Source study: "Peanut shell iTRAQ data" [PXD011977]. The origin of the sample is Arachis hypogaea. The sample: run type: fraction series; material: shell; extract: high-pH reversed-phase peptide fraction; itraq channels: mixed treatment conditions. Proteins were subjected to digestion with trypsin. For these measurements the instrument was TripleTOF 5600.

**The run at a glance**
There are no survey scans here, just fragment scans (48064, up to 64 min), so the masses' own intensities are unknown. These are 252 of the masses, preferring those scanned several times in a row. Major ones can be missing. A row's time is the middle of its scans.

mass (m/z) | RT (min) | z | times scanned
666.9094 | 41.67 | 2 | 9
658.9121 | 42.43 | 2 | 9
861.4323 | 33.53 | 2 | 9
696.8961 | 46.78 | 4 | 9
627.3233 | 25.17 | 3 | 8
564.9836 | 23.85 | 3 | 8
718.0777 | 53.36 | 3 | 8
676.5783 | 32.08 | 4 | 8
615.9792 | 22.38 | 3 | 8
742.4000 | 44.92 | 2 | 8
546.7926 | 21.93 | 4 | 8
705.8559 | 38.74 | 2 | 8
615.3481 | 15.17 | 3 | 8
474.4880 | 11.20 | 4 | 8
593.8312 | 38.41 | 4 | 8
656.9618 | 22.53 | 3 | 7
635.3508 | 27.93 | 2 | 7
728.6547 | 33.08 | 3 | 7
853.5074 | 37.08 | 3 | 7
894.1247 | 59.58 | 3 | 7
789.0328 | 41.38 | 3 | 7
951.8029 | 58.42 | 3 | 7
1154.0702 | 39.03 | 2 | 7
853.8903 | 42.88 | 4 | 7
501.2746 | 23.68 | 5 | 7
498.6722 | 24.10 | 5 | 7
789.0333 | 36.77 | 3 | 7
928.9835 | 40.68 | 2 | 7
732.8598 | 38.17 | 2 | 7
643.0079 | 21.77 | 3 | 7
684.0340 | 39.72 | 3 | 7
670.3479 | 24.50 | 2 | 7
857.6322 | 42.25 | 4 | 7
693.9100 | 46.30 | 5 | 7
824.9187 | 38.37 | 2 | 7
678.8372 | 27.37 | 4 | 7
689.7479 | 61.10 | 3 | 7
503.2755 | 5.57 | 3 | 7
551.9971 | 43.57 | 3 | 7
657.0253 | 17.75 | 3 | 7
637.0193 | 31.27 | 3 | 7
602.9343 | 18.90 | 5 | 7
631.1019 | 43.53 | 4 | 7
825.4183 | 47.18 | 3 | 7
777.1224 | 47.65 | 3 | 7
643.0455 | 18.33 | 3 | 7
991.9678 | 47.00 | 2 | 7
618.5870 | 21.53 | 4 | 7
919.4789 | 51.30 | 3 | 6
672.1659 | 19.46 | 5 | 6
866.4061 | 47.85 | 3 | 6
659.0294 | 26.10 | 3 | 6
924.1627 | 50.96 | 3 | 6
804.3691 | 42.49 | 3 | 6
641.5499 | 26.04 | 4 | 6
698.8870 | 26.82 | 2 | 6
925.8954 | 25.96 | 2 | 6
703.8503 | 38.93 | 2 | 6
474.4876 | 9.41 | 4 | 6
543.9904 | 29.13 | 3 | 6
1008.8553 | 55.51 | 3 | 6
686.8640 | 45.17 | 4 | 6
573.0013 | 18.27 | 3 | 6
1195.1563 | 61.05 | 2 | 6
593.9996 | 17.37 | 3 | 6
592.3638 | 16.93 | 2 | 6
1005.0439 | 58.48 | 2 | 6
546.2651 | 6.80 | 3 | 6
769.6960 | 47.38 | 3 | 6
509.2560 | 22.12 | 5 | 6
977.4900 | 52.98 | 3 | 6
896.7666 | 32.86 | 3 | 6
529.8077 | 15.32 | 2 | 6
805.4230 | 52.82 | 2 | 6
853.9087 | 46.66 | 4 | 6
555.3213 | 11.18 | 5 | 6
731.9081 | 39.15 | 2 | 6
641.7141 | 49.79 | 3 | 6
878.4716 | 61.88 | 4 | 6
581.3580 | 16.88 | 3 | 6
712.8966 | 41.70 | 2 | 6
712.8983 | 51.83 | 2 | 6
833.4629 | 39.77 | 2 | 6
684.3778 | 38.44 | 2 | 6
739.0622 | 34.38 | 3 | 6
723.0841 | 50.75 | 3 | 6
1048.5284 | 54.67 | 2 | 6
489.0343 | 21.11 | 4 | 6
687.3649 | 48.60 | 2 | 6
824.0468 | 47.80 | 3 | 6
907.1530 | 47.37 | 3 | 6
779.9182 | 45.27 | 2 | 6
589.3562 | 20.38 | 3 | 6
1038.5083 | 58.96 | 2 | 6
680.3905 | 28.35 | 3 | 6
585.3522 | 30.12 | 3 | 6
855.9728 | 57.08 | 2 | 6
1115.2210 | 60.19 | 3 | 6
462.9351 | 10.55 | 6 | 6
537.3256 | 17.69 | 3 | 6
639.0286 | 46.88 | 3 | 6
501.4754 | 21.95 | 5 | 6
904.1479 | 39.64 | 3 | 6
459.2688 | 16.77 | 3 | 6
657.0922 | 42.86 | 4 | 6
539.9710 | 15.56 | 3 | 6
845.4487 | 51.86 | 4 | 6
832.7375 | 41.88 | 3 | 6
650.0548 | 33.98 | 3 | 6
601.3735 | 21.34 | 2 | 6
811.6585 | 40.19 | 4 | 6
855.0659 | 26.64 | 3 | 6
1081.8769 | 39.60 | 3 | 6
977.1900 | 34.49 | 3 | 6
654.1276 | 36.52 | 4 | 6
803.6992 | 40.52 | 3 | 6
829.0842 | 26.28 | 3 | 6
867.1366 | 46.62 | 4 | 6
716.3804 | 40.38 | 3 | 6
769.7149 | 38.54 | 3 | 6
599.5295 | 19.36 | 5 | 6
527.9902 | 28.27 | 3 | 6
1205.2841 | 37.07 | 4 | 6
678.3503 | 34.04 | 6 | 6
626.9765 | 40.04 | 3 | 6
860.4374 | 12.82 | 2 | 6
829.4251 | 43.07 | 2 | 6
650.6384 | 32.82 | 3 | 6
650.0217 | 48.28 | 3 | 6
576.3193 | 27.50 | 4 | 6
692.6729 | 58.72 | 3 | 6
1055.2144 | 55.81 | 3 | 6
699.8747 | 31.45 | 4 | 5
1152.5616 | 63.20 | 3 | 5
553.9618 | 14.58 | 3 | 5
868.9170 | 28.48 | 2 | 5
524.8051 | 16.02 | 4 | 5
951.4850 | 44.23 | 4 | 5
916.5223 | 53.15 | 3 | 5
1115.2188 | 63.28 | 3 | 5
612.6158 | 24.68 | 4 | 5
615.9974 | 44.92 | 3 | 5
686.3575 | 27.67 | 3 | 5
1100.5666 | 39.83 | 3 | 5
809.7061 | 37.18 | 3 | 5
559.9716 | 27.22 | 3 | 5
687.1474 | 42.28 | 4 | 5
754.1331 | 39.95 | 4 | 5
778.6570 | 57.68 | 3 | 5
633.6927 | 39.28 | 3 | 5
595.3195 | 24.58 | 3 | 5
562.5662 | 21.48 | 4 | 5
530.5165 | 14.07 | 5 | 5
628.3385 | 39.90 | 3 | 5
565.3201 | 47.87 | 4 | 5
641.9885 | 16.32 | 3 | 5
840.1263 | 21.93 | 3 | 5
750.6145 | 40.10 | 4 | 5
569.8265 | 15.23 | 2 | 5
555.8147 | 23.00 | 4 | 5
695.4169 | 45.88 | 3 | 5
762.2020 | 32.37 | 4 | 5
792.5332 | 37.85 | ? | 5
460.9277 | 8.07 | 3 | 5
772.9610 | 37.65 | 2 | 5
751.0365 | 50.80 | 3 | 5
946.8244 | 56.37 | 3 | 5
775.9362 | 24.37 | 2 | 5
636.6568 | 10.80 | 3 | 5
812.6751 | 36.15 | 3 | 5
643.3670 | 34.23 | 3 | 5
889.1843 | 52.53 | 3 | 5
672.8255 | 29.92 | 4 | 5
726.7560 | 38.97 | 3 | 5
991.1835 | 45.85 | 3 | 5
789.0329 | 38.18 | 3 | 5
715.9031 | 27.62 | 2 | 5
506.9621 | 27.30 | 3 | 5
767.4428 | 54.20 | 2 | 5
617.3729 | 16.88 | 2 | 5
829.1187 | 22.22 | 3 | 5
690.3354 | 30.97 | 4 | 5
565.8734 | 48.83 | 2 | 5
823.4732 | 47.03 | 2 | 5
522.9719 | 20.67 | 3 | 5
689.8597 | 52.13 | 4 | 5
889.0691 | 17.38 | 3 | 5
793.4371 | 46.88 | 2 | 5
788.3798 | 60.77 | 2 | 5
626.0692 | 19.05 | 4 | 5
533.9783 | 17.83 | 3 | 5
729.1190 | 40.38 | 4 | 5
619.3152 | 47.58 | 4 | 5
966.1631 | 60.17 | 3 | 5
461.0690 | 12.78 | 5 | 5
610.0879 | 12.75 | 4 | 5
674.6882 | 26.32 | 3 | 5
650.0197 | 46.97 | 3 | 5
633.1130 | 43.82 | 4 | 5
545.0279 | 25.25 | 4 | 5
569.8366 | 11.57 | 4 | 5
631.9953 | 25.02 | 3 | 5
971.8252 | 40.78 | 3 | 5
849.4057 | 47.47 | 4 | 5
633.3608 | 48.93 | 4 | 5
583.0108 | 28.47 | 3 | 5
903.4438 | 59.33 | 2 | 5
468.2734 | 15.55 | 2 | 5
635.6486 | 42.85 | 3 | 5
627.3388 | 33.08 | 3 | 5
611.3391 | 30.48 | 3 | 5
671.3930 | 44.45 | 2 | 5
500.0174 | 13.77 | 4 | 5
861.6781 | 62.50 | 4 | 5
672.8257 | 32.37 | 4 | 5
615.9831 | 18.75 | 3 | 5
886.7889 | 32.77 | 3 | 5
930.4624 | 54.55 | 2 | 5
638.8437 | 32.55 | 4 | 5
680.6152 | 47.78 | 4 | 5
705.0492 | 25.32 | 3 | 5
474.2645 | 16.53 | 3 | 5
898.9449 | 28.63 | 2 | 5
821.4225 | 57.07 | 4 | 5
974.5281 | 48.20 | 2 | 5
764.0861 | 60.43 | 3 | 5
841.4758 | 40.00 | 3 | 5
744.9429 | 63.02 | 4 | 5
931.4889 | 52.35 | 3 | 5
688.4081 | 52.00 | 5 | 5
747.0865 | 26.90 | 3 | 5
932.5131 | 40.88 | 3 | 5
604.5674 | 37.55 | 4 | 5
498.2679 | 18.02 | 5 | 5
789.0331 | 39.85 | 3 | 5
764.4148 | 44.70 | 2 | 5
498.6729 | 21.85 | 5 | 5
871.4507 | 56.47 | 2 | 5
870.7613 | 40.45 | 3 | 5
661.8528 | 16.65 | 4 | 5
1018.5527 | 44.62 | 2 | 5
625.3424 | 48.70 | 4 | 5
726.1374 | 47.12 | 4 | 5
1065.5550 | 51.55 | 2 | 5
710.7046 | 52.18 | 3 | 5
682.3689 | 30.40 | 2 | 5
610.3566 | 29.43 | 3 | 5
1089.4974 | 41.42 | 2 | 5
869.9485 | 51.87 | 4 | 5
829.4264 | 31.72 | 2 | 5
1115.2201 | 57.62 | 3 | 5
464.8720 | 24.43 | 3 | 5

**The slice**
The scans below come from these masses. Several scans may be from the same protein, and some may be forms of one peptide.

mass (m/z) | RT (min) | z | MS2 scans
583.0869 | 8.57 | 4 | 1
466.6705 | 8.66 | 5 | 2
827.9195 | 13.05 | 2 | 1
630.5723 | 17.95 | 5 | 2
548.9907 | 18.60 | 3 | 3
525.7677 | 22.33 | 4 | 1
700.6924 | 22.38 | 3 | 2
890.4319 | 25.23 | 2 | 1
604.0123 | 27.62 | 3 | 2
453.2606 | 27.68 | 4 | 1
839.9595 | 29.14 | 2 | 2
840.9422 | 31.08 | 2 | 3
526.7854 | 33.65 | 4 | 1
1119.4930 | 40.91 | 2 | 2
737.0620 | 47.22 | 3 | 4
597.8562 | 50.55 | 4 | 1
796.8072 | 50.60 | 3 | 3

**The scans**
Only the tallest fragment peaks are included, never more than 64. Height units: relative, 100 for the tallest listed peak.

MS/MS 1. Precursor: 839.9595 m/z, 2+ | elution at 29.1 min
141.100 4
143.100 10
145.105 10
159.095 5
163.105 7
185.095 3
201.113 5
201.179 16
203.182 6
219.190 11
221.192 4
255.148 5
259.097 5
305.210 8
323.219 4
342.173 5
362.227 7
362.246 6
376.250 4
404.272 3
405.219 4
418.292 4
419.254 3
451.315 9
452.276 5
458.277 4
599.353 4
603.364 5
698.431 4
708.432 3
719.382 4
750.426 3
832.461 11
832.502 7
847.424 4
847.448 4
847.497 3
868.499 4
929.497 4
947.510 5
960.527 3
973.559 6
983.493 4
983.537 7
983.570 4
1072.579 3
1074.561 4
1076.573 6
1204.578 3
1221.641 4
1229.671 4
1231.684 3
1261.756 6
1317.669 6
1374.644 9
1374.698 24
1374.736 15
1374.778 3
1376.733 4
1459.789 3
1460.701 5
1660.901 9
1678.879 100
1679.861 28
Hits:
- [iTRAQ8plex]-GLQEDLNFVSPR | 80%
Protein: Protein NAP1 (Ahy_A04g020183, A0A445DHC9), if the peptide is right
Peak assignments: y4 (458.277), y6 (719.382), y7 (832.461), y8 (947.510), y10 (1204.578), y11 (1317.669), b1 (362.227), b5 (847.448), b6 (960.527), b7 (1074.561), b8 (1221.641), y2-NH3 (255.148), y3-NH3 (342.173), y8-H2O (929.497), intact tag (305.210)

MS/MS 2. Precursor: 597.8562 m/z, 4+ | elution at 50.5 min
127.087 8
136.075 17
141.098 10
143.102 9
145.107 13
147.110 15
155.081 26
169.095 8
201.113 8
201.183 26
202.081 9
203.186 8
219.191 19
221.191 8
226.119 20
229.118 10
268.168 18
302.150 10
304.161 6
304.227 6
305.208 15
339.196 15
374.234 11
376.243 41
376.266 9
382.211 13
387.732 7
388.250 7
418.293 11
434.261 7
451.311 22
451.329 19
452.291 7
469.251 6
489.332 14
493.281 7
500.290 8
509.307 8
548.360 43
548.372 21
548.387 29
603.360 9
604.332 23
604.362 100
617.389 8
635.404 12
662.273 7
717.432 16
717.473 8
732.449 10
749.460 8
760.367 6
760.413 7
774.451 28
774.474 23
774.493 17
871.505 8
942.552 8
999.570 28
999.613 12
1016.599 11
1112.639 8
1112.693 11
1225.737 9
Hits:
- [iTRAQ8plex]-ALDIGPAGLIFPGINSPK[iTRAQ8plex] | 99%
Protein: HpcH/HpaI aldolase/citrate lyase domain-containing protein (Ahy_B04g069020, A0A444ZBE2)
Peak assignments: y1 (451.311), y2 (548.372), y3 (635.404), y4 (749.460), y7 (1016.599), b1 (376.243), b2 (489.332), b3 (604.362), b4 (717.432), b5 (774.474), b6 (871.505), b7 (942.552), b8 (999.570), b10 (1225.737), y3-H2O (617.389), y7-NH3++ (500.290), int(GPA) (226.119), int(FPG) (302.150)

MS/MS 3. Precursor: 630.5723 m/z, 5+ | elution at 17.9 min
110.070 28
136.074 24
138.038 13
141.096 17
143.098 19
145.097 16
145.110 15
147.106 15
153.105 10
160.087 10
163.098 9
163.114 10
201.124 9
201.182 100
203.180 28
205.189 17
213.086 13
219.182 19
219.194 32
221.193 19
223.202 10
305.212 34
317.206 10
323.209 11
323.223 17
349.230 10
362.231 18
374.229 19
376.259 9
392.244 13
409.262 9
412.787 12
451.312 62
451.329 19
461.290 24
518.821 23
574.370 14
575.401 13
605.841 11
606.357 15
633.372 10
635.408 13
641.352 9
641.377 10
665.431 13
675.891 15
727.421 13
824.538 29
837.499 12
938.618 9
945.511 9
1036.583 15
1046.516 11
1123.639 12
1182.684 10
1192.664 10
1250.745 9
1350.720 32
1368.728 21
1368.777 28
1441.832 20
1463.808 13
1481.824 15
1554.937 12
Hits:
- [iTRAQ8plex]-SK[iTRAQ8plex]PDSSASIILGDK[iTRAQ8plex]GDTIK[iTRAQ8plex] | 99%
Protein: Mitochondrial outer membrane protein porin (Ahy_B05g079689, A0A444ZAL2)
Peak assignments: y1 (451.312), y5 (837.499), y6++ (635.408), y8 (1441.832), y9 (1554.937), b1 (392.244), b2 (824.538), b4++ (518.821), b5 (1123.639), b6++ (605.841), b7++ (641.377), b8 (1368.777), b9 (1481.824), b6-H2O (1192.664), b8-H2O++ (675.891), b9-H2O (1463.808), intact tag (305.212)

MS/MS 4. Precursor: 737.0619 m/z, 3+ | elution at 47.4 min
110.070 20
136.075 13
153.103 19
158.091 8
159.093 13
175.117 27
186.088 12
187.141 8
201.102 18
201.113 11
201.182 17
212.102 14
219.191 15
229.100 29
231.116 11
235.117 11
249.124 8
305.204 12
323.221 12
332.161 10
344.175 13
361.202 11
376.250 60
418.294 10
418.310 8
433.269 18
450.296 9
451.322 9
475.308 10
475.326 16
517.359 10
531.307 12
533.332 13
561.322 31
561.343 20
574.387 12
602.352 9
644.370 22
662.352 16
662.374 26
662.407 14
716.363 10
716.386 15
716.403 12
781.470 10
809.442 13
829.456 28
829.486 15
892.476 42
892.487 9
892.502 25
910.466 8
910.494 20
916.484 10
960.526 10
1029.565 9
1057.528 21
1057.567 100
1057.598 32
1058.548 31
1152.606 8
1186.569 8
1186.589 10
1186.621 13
Hits:
- [iTRAQ8plex]-AGQTFTIEPMINAGIWR | 99%
Protein: Methionine aminopeptidase (Ahy_A02g005431, A0A445E755)
Peak assignments: y1 (175.117), y2 (361.202), y4 (531.307), y5 (602.352), y6 (716.386), y7 (829.456), y8 (960.526), y9 (1057.567), y10 (1186.589), b1 (376.250), b2 (433.269), b3 (561.322), b4 (662.374), b5 (809.442), b6 (910.494), b8 (1152.606), y1-NH3 (158.091), y2-NH3 (344.175), b4-H2O (644.370), b6-H2O (892.487), a3 (533.332), int(GQ) (186.088), int(PM) (229.100), int(TF) (249.124), imm W (159.093)

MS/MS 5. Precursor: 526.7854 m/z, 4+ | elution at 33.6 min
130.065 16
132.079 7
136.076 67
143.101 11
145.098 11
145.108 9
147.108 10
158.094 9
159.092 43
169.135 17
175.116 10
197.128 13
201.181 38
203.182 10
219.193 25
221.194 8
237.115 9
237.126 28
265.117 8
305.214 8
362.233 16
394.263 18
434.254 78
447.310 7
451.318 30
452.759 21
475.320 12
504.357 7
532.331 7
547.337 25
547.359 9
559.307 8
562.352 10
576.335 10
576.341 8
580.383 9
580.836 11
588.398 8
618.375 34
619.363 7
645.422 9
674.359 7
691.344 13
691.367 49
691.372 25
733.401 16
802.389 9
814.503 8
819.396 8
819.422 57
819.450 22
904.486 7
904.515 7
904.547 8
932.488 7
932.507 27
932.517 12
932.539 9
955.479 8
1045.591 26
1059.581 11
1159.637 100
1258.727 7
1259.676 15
Hits:
- [iTRAQ8plex]-EIAPVMTEYWEK[iTRAQ8plex] | 90%
Protein: Acyl-coenzyme A oxidase 4, peroxisomal (Ahy_B02g061219, A0A445AKC8)
Peak assignments: y1 (451.318), b1 (434.254), b2 (547.337), b3 (618.375), b5 (814.503), y2-H2O (562.352), imm Y (136.076), imm W (159.092), intact tag (305.214)

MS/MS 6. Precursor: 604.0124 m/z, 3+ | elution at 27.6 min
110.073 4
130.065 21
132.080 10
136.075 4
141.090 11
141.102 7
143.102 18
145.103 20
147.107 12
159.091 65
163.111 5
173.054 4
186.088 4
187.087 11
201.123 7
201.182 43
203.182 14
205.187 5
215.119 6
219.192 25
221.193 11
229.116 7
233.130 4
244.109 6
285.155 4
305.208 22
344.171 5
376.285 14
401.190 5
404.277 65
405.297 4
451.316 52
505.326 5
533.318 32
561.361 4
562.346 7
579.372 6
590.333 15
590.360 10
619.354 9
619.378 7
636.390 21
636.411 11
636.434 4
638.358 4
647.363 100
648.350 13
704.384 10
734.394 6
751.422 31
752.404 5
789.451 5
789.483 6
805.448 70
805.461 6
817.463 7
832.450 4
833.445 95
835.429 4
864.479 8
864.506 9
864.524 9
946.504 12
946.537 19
Hits:
- [iTRAQ8plex]-VEGGWILDGQK[iTRAQ8plex] | 99%
Protein: Acyl-coenzyme A oxidase 4, peroxisomal (Ahy_B02g061219, A0A445AKC8)
Peak assignments: y1 (451.316), y2 (579.372), y3 (636.390), y4 (751.422), y5 (864.506), b1 (404.277), b2 (533.318), b4 (647.363), b5 (833.445), b6 (946.537), y2-H2O (561.361), y3-NH3 (619.378), y4-NH3 (734.394), a1 (376.285), a2 (505.326), a3 (562.346), a5 (805.448), int(DG) (173.054), int(GQ) (186.088), int(LD-CO) (201.123), int(LD) (229.116), int(GW) (244.109), imm W (159.091)

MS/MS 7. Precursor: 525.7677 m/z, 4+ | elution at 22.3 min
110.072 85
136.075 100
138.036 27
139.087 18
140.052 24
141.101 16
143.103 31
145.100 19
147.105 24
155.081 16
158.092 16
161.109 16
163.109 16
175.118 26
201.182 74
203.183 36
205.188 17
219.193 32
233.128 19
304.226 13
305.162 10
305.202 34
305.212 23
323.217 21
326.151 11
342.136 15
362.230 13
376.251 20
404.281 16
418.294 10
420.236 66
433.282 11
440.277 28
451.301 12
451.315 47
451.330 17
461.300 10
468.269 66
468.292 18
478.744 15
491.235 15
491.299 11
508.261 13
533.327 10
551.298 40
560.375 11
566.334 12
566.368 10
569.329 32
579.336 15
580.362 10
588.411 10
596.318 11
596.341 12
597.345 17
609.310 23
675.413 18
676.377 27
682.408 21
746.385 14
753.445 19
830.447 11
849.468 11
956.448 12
Hits:
- [iTRAQ8plex]-YTIAM[Oxidation]MGYGPEDK[iTRAQ8plex] | 50%
- [iTRAQ8plex]-YTIAMM[Oxidation]GYGPEDK[iTRAQ8plex] | 45%
The doubt is over which residue is modified.
Protein: lactoylglutathione lyase (Ahy_A03g014445, A0A445DY22)
Peak assignments under the best match: y1 (451.315), y2 (566.334), y5 (849.468), b1 (468.269), b2 (569.329), b3 (682.408), b4 (753.445), a1 (440.277), imm Y (136.075), intact tag (305.212)

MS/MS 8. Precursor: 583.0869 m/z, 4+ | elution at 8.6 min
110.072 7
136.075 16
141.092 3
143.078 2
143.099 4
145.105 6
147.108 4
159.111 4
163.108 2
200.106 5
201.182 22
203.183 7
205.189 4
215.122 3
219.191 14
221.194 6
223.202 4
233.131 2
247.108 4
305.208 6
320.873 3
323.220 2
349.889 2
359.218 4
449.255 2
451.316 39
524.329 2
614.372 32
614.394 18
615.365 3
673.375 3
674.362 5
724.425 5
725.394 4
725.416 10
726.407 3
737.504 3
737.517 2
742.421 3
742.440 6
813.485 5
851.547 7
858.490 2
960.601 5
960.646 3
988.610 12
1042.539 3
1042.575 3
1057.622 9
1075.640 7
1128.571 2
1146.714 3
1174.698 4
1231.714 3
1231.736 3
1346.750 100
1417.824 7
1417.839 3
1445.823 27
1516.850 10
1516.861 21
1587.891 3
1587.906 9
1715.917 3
Hits:
- [iTRAQ8plex]-K[iTRAQ8plex]GGHSVGDVAAQYK[iTRAQ8plex] | 99%
Protein: Mitochondrial outer membrane protein porin (Ahy_B05g079689, A0A444ZAL2)
Peak assignments: y1 (451.316), y2 (614.372), y3 (742.440), y4 (813.485), b1 (737.517), b3 (851.547), b4 (988.610), b5 (1075.640), b5+++ (359.218), b6 (1174.698), b7 (1231.736), b8 (1346.750), b9 (1445.823), b10 (1516.861), b11 (1587.906), b12++ (858.490), y3-H2O (724.425), y3-NH3 (725.416), b5-H2O (1057.622), a6 (1146.714), a9 (1417.824), imm H (110.072), imm Y (136.075)

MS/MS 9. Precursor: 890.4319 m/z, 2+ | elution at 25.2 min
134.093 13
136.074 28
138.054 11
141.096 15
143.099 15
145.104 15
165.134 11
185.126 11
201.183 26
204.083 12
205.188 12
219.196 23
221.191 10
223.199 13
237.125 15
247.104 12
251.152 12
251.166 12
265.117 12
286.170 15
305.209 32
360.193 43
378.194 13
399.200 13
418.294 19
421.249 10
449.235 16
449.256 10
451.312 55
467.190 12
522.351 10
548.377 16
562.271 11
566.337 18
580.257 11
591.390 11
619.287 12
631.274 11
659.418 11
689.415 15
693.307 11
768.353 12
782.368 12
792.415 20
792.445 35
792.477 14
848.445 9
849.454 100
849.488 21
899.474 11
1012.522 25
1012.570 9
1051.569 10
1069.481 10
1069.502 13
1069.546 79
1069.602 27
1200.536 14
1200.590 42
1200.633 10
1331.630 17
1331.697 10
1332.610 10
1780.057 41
Hits:
- YTIAMMGYGPEDK[iTRAQ8plex] | 99%
Protein: lactoylglutathione lyase (Ahy_A03g014445, A0A445DY22)
Peak assignments: y1 (451.312), y2 (566.337), y4 (792.445), y5 (849.454), y6 (1012.522), y7 (1069.546), y8 (1200.590), y9 (1331.630), b2 (265.117), b4 (449.235), b7 (768.353), b2-H2O (247.104), b3-H2O (360.193), b5-H2O (562.271), b6-H2O (693.307), a2 (237.125), int(IA) (185.126), imm Y (136.074)

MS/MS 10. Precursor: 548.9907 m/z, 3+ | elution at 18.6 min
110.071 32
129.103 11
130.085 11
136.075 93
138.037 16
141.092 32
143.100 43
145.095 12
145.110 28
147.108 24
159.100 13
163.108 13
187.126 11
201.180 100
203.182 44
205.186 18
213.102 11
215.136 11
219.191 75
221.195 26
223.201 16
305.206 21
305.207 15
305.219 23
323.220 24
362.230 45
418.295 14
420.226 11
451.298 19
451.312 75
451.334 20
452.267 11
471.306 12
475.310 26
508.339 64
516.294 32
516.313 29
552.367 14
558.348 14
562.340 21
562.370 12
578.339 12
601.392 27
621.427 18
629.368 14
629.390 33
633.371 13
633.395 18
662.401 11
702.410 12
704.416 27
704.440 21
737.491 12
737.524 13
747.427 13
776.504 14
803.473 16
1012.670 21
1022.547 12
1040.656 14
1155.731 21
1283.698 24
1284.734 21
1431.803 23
Hits: not identified

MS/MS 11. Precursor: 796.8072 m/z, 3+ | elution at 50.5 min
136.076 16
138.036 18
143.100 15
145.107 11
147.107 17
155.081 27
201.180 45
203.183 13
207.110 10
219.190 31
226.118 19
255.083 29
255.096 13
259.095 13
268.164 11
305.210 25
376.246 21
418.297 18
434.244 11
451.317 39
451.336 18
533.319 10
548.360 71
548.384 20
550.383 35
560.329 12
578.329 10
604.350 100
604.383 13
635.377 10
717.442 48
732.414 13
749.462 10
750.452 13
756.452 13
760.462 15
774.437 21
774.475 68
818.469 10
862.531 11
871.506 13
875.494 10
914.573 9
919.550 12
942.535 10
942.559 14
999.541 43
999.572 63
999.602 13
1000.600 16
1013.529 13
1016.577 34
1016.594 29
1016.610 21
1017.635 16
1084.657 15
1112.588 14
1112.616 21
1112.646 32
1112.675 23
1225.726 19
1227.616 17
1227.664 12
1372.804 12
Same neutral mass as scan 2, at another charge and at about the same time. Recurring here: that scan's b5, b6, b7, b8, b10, y1, y2 and y7.
Hits:
- [iTRAQ8plex]-ALDIGPAGLIFPGINSPK[iTRAQ8plex] | 99%
Protein: HpcH/HpaI aldolase/citrate lyase domain-containing protein (Ahy_B04g069020, A0A444ZBE2)
Peak assignments: y1 (451.317), y2 (548.360), y5 (862.531), y6 (919.550), y7 (1016.610), b1 (376.246), b3 (604.350), b4 (717.442), b5 (774.475), b6 (871.506), b7 (942.559), b8 (999.572), b9 (1112.675), b10 (1225.726), b11 (1372.804), y4-NH3 (732.414), y12-H2O++ (750.452), b5-H2O (756.452), a9 (1084.657), int(GP) (155.081), int(GPA) (226.118), int(IGP) (268.164), intact tag (305.210)

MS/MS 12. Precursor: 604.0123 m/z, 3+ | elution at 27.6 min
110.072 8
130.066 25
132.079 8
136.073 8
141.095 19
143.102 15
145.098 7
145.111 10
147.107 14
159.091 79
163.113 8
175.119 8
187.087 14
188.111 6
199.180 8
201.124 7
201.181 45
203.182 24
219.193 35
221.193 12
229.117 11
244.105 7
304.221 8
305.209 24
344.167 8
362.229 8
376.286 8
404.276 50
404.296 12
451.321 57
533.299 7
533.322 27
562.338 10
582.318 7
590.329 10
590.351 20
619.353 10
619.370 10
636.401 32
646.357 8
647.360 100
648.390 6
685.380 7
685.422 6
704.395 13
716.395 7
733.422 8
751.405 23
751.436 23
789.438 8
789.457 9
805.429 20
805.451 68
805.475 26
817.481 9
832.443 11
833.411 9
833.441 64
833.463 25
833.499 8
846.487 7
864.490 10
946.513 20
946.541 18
The same precursor as scan 6 and at about the same time. Shared peaks include that scan's b1, b2, b4, b5, b6, y1, y3 and y4.
Hits:
- [iTRAQ8plex]-VEGGWILDGQK[iTRAQ8plex] | 99%
Protein: Acyl-coenzyme A oxidase 4, peroxisomal (Ahy_B02g061219, A0A445AKC8)
Peak assignments: y1 (451.321), y3 (636.401), y4 (751.436), b1 (404.276), b2 (533.322), b3 (590.351), b4 (647.360), b5 (833.441), b6 (946.541), y3-NH3 (619.370), y4-H2O (733.422), y5-H2O (846.487), a1 (376.286), a5 (805.451), imm W (159.091)

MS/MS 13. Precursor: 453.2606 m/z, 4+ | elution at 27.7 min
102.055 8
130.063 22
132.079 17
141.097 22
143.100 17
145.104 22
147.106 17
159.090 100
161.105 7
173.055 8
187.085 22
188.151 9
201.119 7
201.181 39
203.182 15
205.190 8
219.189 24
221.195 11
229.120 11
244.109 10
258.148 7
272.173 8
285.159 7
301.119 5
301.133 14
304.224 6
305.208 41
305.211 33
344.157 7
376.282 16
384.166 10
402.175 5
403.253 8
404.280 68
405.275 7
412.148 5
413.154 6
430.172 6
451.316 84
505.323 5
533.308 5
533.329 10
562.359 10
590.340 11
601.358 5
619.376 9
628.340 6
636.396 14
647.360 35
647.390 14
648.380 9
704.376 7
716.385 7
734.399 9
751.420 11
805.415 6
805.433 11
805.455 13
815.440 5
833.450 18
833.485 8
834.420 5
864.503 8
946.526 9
Same neutral mass as scan 12, in a different charge state and at about the same time. The peaks in common include that scan's b2, b3, b4, b5, b6, y1, y3 and y4.
Hits:
- [iTRAQ8plex]-VEGGWILDGQK[iTRAQ8plex] | 99%
Protein: Acyl-coenzyme A oxidase 4, peroxisomal (Ahy_B02g061219, A0A445AKC8)
Peak assignments: y1 (451.316), y3 (636.396), y4 (751.420), y5 (864.503), b1 (404.280), b2 (533.329), b3 (590.340), b4 (647.360), b5 (833.450), b6 (946.526), y3-NH3 (619.376), y4-NH3 (734.399), b5-H2O (815.440), a1 (376.282), a2 (505.323), int(DG) (173.055), int(GW) (244.109), int(EGGW) (430.172), imm E (102.055), imm W (159.090), intact tag (305.211)

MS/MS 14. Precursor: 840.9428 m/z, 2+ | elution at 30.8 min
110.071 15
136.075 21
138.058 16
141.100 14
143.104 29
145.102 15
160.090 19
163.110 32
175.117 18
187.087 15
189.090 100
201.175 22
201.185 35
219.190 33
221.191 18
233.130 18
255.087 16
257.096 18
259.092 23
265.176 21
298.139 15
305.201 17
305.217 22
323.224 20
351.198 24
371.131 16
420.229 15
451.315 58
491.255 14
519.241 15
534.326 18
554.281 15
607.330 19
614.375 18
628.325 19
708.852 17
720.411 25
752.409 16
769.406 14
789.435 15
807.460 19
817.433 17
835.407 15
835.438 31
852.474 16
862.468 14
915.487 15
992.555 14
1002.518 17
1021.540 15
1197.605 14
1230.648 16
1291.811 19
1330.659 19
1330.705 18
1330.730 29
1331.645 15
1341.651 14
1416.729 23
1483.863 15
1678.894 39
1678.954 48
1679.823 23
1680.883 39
Hits: unknown

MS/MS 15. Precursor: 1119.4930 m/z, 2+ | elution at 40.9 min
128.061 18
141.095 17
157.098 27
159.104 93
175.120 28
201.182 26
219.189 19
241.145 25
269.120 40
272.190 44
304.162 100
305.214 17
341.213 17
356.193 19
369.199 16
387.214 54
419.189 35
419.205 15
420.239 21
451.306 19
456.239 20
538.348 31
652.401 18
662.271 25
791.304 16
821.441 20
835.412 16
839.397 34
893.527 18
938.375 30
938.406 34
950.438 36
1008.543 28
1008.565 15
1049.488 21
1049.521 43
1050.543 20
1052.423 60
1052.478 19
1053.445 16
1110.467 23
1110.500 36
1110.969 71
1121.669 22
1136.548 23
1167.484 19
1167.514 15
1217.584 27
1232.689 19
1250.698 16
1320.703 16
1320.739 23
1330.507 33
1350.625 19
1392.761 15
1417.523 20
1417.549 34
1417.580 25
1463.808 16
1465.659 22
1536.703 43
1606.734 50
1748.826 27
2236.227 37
Hits: unidentified

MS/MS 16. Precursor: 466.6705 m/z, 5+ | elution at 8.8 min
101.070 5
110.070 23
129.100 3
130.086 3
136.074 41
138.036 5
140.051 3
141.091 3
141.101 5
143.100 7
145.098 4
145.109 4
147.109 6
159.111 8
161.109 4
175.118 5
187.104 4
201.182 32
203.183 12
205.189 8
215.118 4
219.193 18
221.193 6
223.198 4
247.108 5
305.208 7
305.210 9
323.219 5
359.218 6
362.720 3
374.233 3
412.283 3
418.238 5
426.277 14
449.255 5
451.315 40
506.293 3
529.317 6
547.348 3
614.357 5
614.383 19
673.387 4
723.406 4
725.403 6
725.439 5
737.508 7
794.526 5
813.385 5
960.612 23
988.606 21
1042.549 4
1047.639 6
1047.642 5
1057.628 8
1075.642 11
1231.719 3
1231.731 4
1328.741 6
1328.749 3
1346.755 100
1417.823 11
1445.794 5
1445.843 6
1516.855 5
The same neutral mass as scan 8, at another charge and at about the same time. Shared peaks include that scan's b5, b5+++, b7, b8, b9, b10, y1 and y2.
Hits:
- [iTRAQ8plex]-K[iTRAQ8plex]GGHSVGDVAAQYK[iTRAQ8plex] | 99%
Protein: Mitochondrial outer membrane protein porin (Ahy_B05g079689, A0A444ZAL2)
Peak assignments: y1 (451.315), y2 (614.383), b1 (737.508), b2 (794.526), b3++ (426.277), b4 (988.606), b5 (1075.642), b5+++ (359.218), b7 (1231.731), b8 (1346.755), b9 (1445.843), b9++ (723.406), b10 (1516.855), b10+++ (506.293), y3-NH3 (725.403), b5-H2O (1057.628), b5-H2O++ (529.317), b8-H2O (1328.749), a4 (960.612), a5 (1047.642), a9 (1417.823), imm Q (101.070), imm H (110.070), imm Y (136.074), intact tag (305.210)

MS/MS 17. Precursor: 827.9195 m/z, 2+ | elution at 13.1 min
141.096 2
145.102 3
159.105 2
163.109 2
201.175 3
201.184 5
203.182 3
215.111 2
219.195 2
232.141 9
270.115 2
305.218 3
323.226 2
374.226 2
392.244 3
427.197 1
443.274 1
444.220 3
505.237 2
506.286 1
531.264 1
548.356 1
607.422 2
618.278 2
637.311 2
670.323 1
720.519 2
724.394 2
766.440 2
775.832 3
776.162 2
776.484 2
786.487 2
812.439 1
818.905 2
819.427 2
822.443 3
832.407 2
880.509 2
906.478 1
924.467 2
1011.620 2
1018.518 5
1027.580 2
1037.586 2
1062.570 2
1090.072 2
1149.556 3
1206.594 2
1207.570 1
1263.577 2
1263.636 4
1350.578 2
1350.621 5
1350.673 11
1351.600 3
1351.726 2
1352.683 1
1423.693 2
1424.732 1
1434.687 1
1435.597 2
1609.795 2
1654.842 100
Hits:
- [iTRAQ8plex]-SGGMSVTLSSPDGR | 99%
Protein: AT-hook motif nuclear-localized protein (Ahy_A04g018584, A0A445DE07)
Peak assignments: y2 (232.141), y4 (444.220), y6 (618.278), y8 (832.407), y10 (1018.518), y11 (1149.556), y12 (1206.594), y13 (1263.577), b1 (392.244), b3 (506.286), b7 (924.467), b12 (1423.693), y2-NH3 (215.111), y4-NH3 (427.197), b7-H2O (906.478), precursor-H2O++ (818.905), precursor (1654.842)

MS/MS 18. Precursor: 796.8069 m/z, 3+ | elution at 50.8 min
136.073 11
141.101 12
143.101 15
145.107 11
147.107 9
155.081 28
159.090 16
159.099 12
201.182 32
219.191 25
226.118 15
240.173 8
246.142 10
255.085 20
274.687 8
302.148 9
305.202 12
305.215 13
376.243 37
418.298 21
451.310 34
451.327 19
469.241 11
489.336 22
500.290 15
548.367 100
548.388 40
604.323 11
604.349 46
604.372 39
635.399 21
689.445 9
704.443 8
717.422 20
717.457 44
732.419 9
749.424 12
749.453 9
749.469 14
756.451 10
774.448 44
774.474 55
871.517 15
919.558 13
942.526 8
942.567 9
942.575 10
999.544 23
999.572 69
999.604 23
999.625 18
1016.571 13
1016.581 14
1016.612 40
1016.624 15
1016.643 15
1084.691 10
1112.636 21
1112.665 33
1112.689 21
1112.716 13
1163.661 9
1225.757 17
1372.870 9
The same precursor as scan 11 and at about the same time. Shared peaks include scan 11's b6, b7, b8, b9, y1, y2, y6 and y7.
Hits:
- [iTRAQ8plex]-ALDIGPAGLIFPGINSPK[iTRAQ8plex] | 99%
Protein: HpcH/HpaI aldolase/citrate lyase domain-containing protein (Ahy_B04g069020, A0A444ZBE2)
Peak assignments: y1 (451.310), y2 (548.367), y2++ (274.687), y3 (635.399), y4 (749.453), y6 (919.558), y7 (1016.612), y8 (1163.661), b1 (376.243), b2 (489.336), b3 (604.372), b4 (717.457), b5 (774.474), b6 (871.517), b7 (942.567), b8 (999.572), b9 (1112.665), b10 (1225.757), y4-NH3 (732.419), y7-NH3++ (500.290), b5-H2O (756.451), int(GP) (155.081), int(GPA) (226.118), int(PGINS) (469.241), intact tag (305.215)

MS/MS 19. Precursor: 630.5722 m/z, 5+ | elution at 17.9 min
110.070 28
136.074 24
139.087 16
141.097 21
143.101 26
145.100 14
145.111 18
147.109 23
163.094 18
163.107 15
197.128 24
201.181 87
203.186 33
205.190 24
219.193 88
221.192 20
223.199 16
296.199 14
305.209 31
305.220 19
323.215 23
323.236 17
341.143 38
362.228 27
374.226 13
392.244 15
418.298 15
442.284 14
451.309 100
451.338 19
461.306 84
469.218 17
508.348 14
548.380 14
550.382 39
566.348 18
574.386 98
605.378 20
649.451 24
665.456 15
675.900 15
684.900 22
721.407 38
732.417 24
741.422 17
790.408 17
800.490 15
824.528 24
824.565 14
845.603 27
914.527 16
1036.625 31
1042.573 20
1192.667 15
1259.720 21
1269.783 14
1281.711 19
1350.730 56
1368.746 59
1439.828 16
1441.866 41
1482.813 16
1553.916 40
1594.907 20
Hits:
- [iTRAQ8plex]-SK[iTRAQ8plex]PDSSASIILGDK[iTRAQ8plex]GDTIK[iTRAQ8plex] | 99%
Protein: Mitochondrial outer membrane protein porin (Ahy_B05g079689, A0A444ZAL2)
Peak assignments: y3 (665.456), y6 (1269.783), y8 (1441.866), b1 (392.244), b3++ (461.306), b4 (1036.625), b7 (1281.711), b8 (1368.746), b9++ (741.422), b10 (1594.907), b6-H2O (1192.667), b8-H2O (1350.730), b9-H2O++ (732.417)

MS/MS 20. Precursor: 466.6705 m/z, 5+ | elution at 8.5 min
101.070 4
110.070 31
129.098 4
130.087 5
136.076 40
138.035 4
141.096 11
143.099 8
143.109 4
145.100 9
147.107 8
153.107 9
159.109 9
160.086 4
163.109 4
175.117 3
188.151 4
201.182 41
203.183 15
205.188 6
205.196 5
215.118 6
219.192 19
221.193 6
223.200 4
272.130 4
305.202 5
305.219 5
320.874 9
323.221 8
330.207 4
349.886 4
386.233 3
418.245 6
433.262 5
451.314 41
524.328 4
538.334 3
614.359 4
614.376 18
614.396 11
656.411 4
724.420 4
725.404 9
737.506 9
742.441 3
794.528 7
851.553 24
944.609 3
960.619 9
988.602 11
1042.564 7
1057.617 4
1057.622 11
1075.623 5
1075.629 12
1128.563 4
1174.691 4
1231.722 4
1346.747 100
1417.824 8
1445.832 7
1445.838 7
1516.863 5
The same precursor as scan 16 and at about the same time. The peaks in common include that scan's b4, b5, b7, b8, b9, b10, y1 and y2.
Hits:
- [iTRAQ8plex]-K[iTRAQ8plex]GGHSVGDVAAQYK[iTRAQ8plex] | 99%
Protein: Mitochondrial outer membrane protein porin (Ahy_B05g079689, A0A444ZAL2)
Peak assignments: y1 (451.314), y2 (614.376), y3 (742.441), b1 (737.506), b2 (794.528), b3 (851.553), b4 (988.602), b4+++ (330.207), b5 (1075.629), b5++ (538.334), b6 (1174.691), b7 (1231.722), b8 (1346.747), b9 (1445.832), b10 (1516.863), y3-H2O (724.420), y3-NH3 (725.404), b5-H2O (1057.622), a9 (1417.824), imm Q (101.070), imm H (110.070), imm Y (136.076)

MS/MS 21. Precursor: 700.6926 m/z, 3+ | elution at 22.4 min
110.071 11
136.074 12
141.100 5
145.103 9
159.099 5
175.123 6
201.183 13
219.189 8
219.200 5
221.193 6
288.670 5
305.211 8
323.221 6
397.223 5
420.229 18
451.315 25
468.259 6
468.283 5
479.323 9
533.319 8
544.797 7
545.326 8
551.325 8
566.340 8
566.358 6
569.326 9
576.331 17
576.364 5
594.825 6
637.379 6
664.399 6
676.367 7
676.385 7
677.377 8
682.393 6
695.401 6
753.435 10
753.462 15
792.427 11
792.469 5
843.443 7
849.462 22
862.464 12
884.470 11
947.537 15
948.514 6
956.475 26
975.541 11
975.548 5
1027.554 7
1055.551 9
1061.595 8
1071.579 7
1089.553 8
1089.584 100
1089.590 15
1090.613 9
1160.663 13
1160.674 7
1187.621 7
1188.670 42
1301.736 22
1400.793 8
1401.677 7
Compared with scan 9, the neutral mass is about 320.21 Da heavier. Shared peaks include that scan's y1, y2 and y5.
Hits:
- [iTRAQ8plex]-YTIAMM[Oxidation]GYGPEDK[iTRAQ8plex] | 90%
- [iTRAQ8plex]-YTIAM[Oxidation]MGYGPEDK[iTRAQ8plex] | 10%
The doubt is over which residue is modified.
Protein: lactoylglutathione lyase (Ahy_A03g014445, A0A445DY22)
Peak assignments under the best match: y1 (451.315), y2 (566.340), y3 (695.401), y4 (792.427), y5 (849.462), b1 (468.283), b2 (569.326), b3 (682.393), b4 (753.435), b5 (884.470), y3-H2O (677.377), b3-H2O (664.399), imm Y (136.074), intact tag (305.211)

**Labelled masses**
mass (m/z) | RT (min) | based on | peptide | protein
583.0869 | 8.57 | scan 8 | [iTRAQ8plex]-K[iTRAQ8plex]GGHSVGDVAAQYK[iTRAQ8plex] | Mitochondrial outer membrane protein porin (A0A444ZAL2)
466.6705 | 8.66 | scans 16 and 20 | [iTRAQ8plex]-K[iTRAQ8plex]GGHSVGDVAAQYK[iTRAQ8plex] | Mitochondrial outer membrane protein porin (A0A444ZAL2)
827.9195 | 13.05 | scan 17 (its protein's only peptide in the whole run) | [iTRAQ8plex]-SGGMSVTLSSPDGR | AT-hook motif nuclear-localized protein (A0A445DE07) (rests on one peptide)
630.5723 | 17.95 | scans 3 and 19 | [iTRAQ8plex]-SK[iTRAQ8plex]PDSSASIILGDK[iTRAQ8plex]GDTIK[iTRAQ8plex] | Mitochondrial outer membrane protein porin (A0A444ZAL2)
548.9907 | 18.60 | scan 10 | unlabelled | -
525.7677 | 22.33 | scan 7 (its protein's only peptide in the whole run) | [iTRAQ8plex]-YTIAM[Oxidation]MGYGPEDK[iTRAQ8plex] (site uncertain) | lactoylglutathione lyase (A0A445DY22) (rests on one peptide)
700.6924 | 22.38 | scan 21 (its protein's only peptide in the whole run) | [iTRAQ8plex]-YTIAMM[Oxidation]GYGPEDK[iTRAQ8plex] (site uncertain) | lactoylglutathione lyase (A0A445DY22) (rests on one peptide)
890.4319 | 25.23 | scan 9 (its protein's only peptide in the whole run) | YTIAMMGYGPEDK[iTRAQ8plex] | lactoylglutathione lyase (A0A445DY22) (rests on one peptide)
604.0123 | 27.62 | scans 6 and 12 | [iTRAQ8plex]-VEGGWILDGQK[iTRAQ8plex] | Acyl-coenzyme A oxidase 4, peroxisomal (A0A445AKC8)
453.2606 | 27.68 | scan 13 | [iTRAQ8plex]-VEGGWILDGQK[iTRAQ8plex] | Acyl-coenzyme A oxidase 4, peroxisomal (A0A445AKC8)
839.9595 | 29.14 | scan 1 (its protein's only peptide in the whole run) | [iTRAQ8plex]-GLQEDLNFVSPR (uncertain) | Protein NAP1 (A0A445DHC9), if the peptide is right (rests on one peptide)
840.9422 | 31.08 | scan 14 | unlabelled | -
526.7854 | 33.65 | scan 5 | [iTRAQ8plex]-EIAPVMTEYWEK[iTRAQ8plex] | Acyl-coenzyme A oxidase 4, peroxisomal (A0A445AKC8)
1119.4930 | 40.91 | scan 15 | unlabelled | -
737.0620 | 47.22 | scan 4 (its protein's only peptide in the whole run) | [iTRAQ8plex]-AGQTFTIEPMINAGIWR | Methionine aminopeptidase (A0A445E755) (rests on one peptide)
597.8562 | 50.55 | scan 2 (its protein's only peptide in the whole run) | [iTRAQ8plex]-ALDIGPAGLIFPGINSPK[iTRAQ8plex] | HpcH/HpaI aldolase/citrate lyase domain-containing protein (A0A444ZBE2) (rests on one peptide)
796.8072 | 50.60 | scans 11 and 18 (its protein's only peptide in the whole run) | [iTRAQ8plex]-ALDIGPAGLIFPGINSPK[iTRAQ8plex] | HpcH/HpaI aldolase/citrate lyase domain-containing protein (A0A444ZBE2) (rests on one peptide)

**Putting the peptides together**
- Scans 3, 8, 16, 19 and 20: 2 peptides of Mitochondrial outer membrane protein porin (Ahy_B05g079689, A0A444ZAL2). These scans cover residues 86-99 and 203-221 of its 314 residues.
- Scans 5, 6, 12 and 13: 2 peptides of Acyl-coenzyme A oxidase 4, peroxisomal (Ahy_B02g061219, A0A445AKC8). These scans cover residues 73-84 and 193-203 of its 493 residues.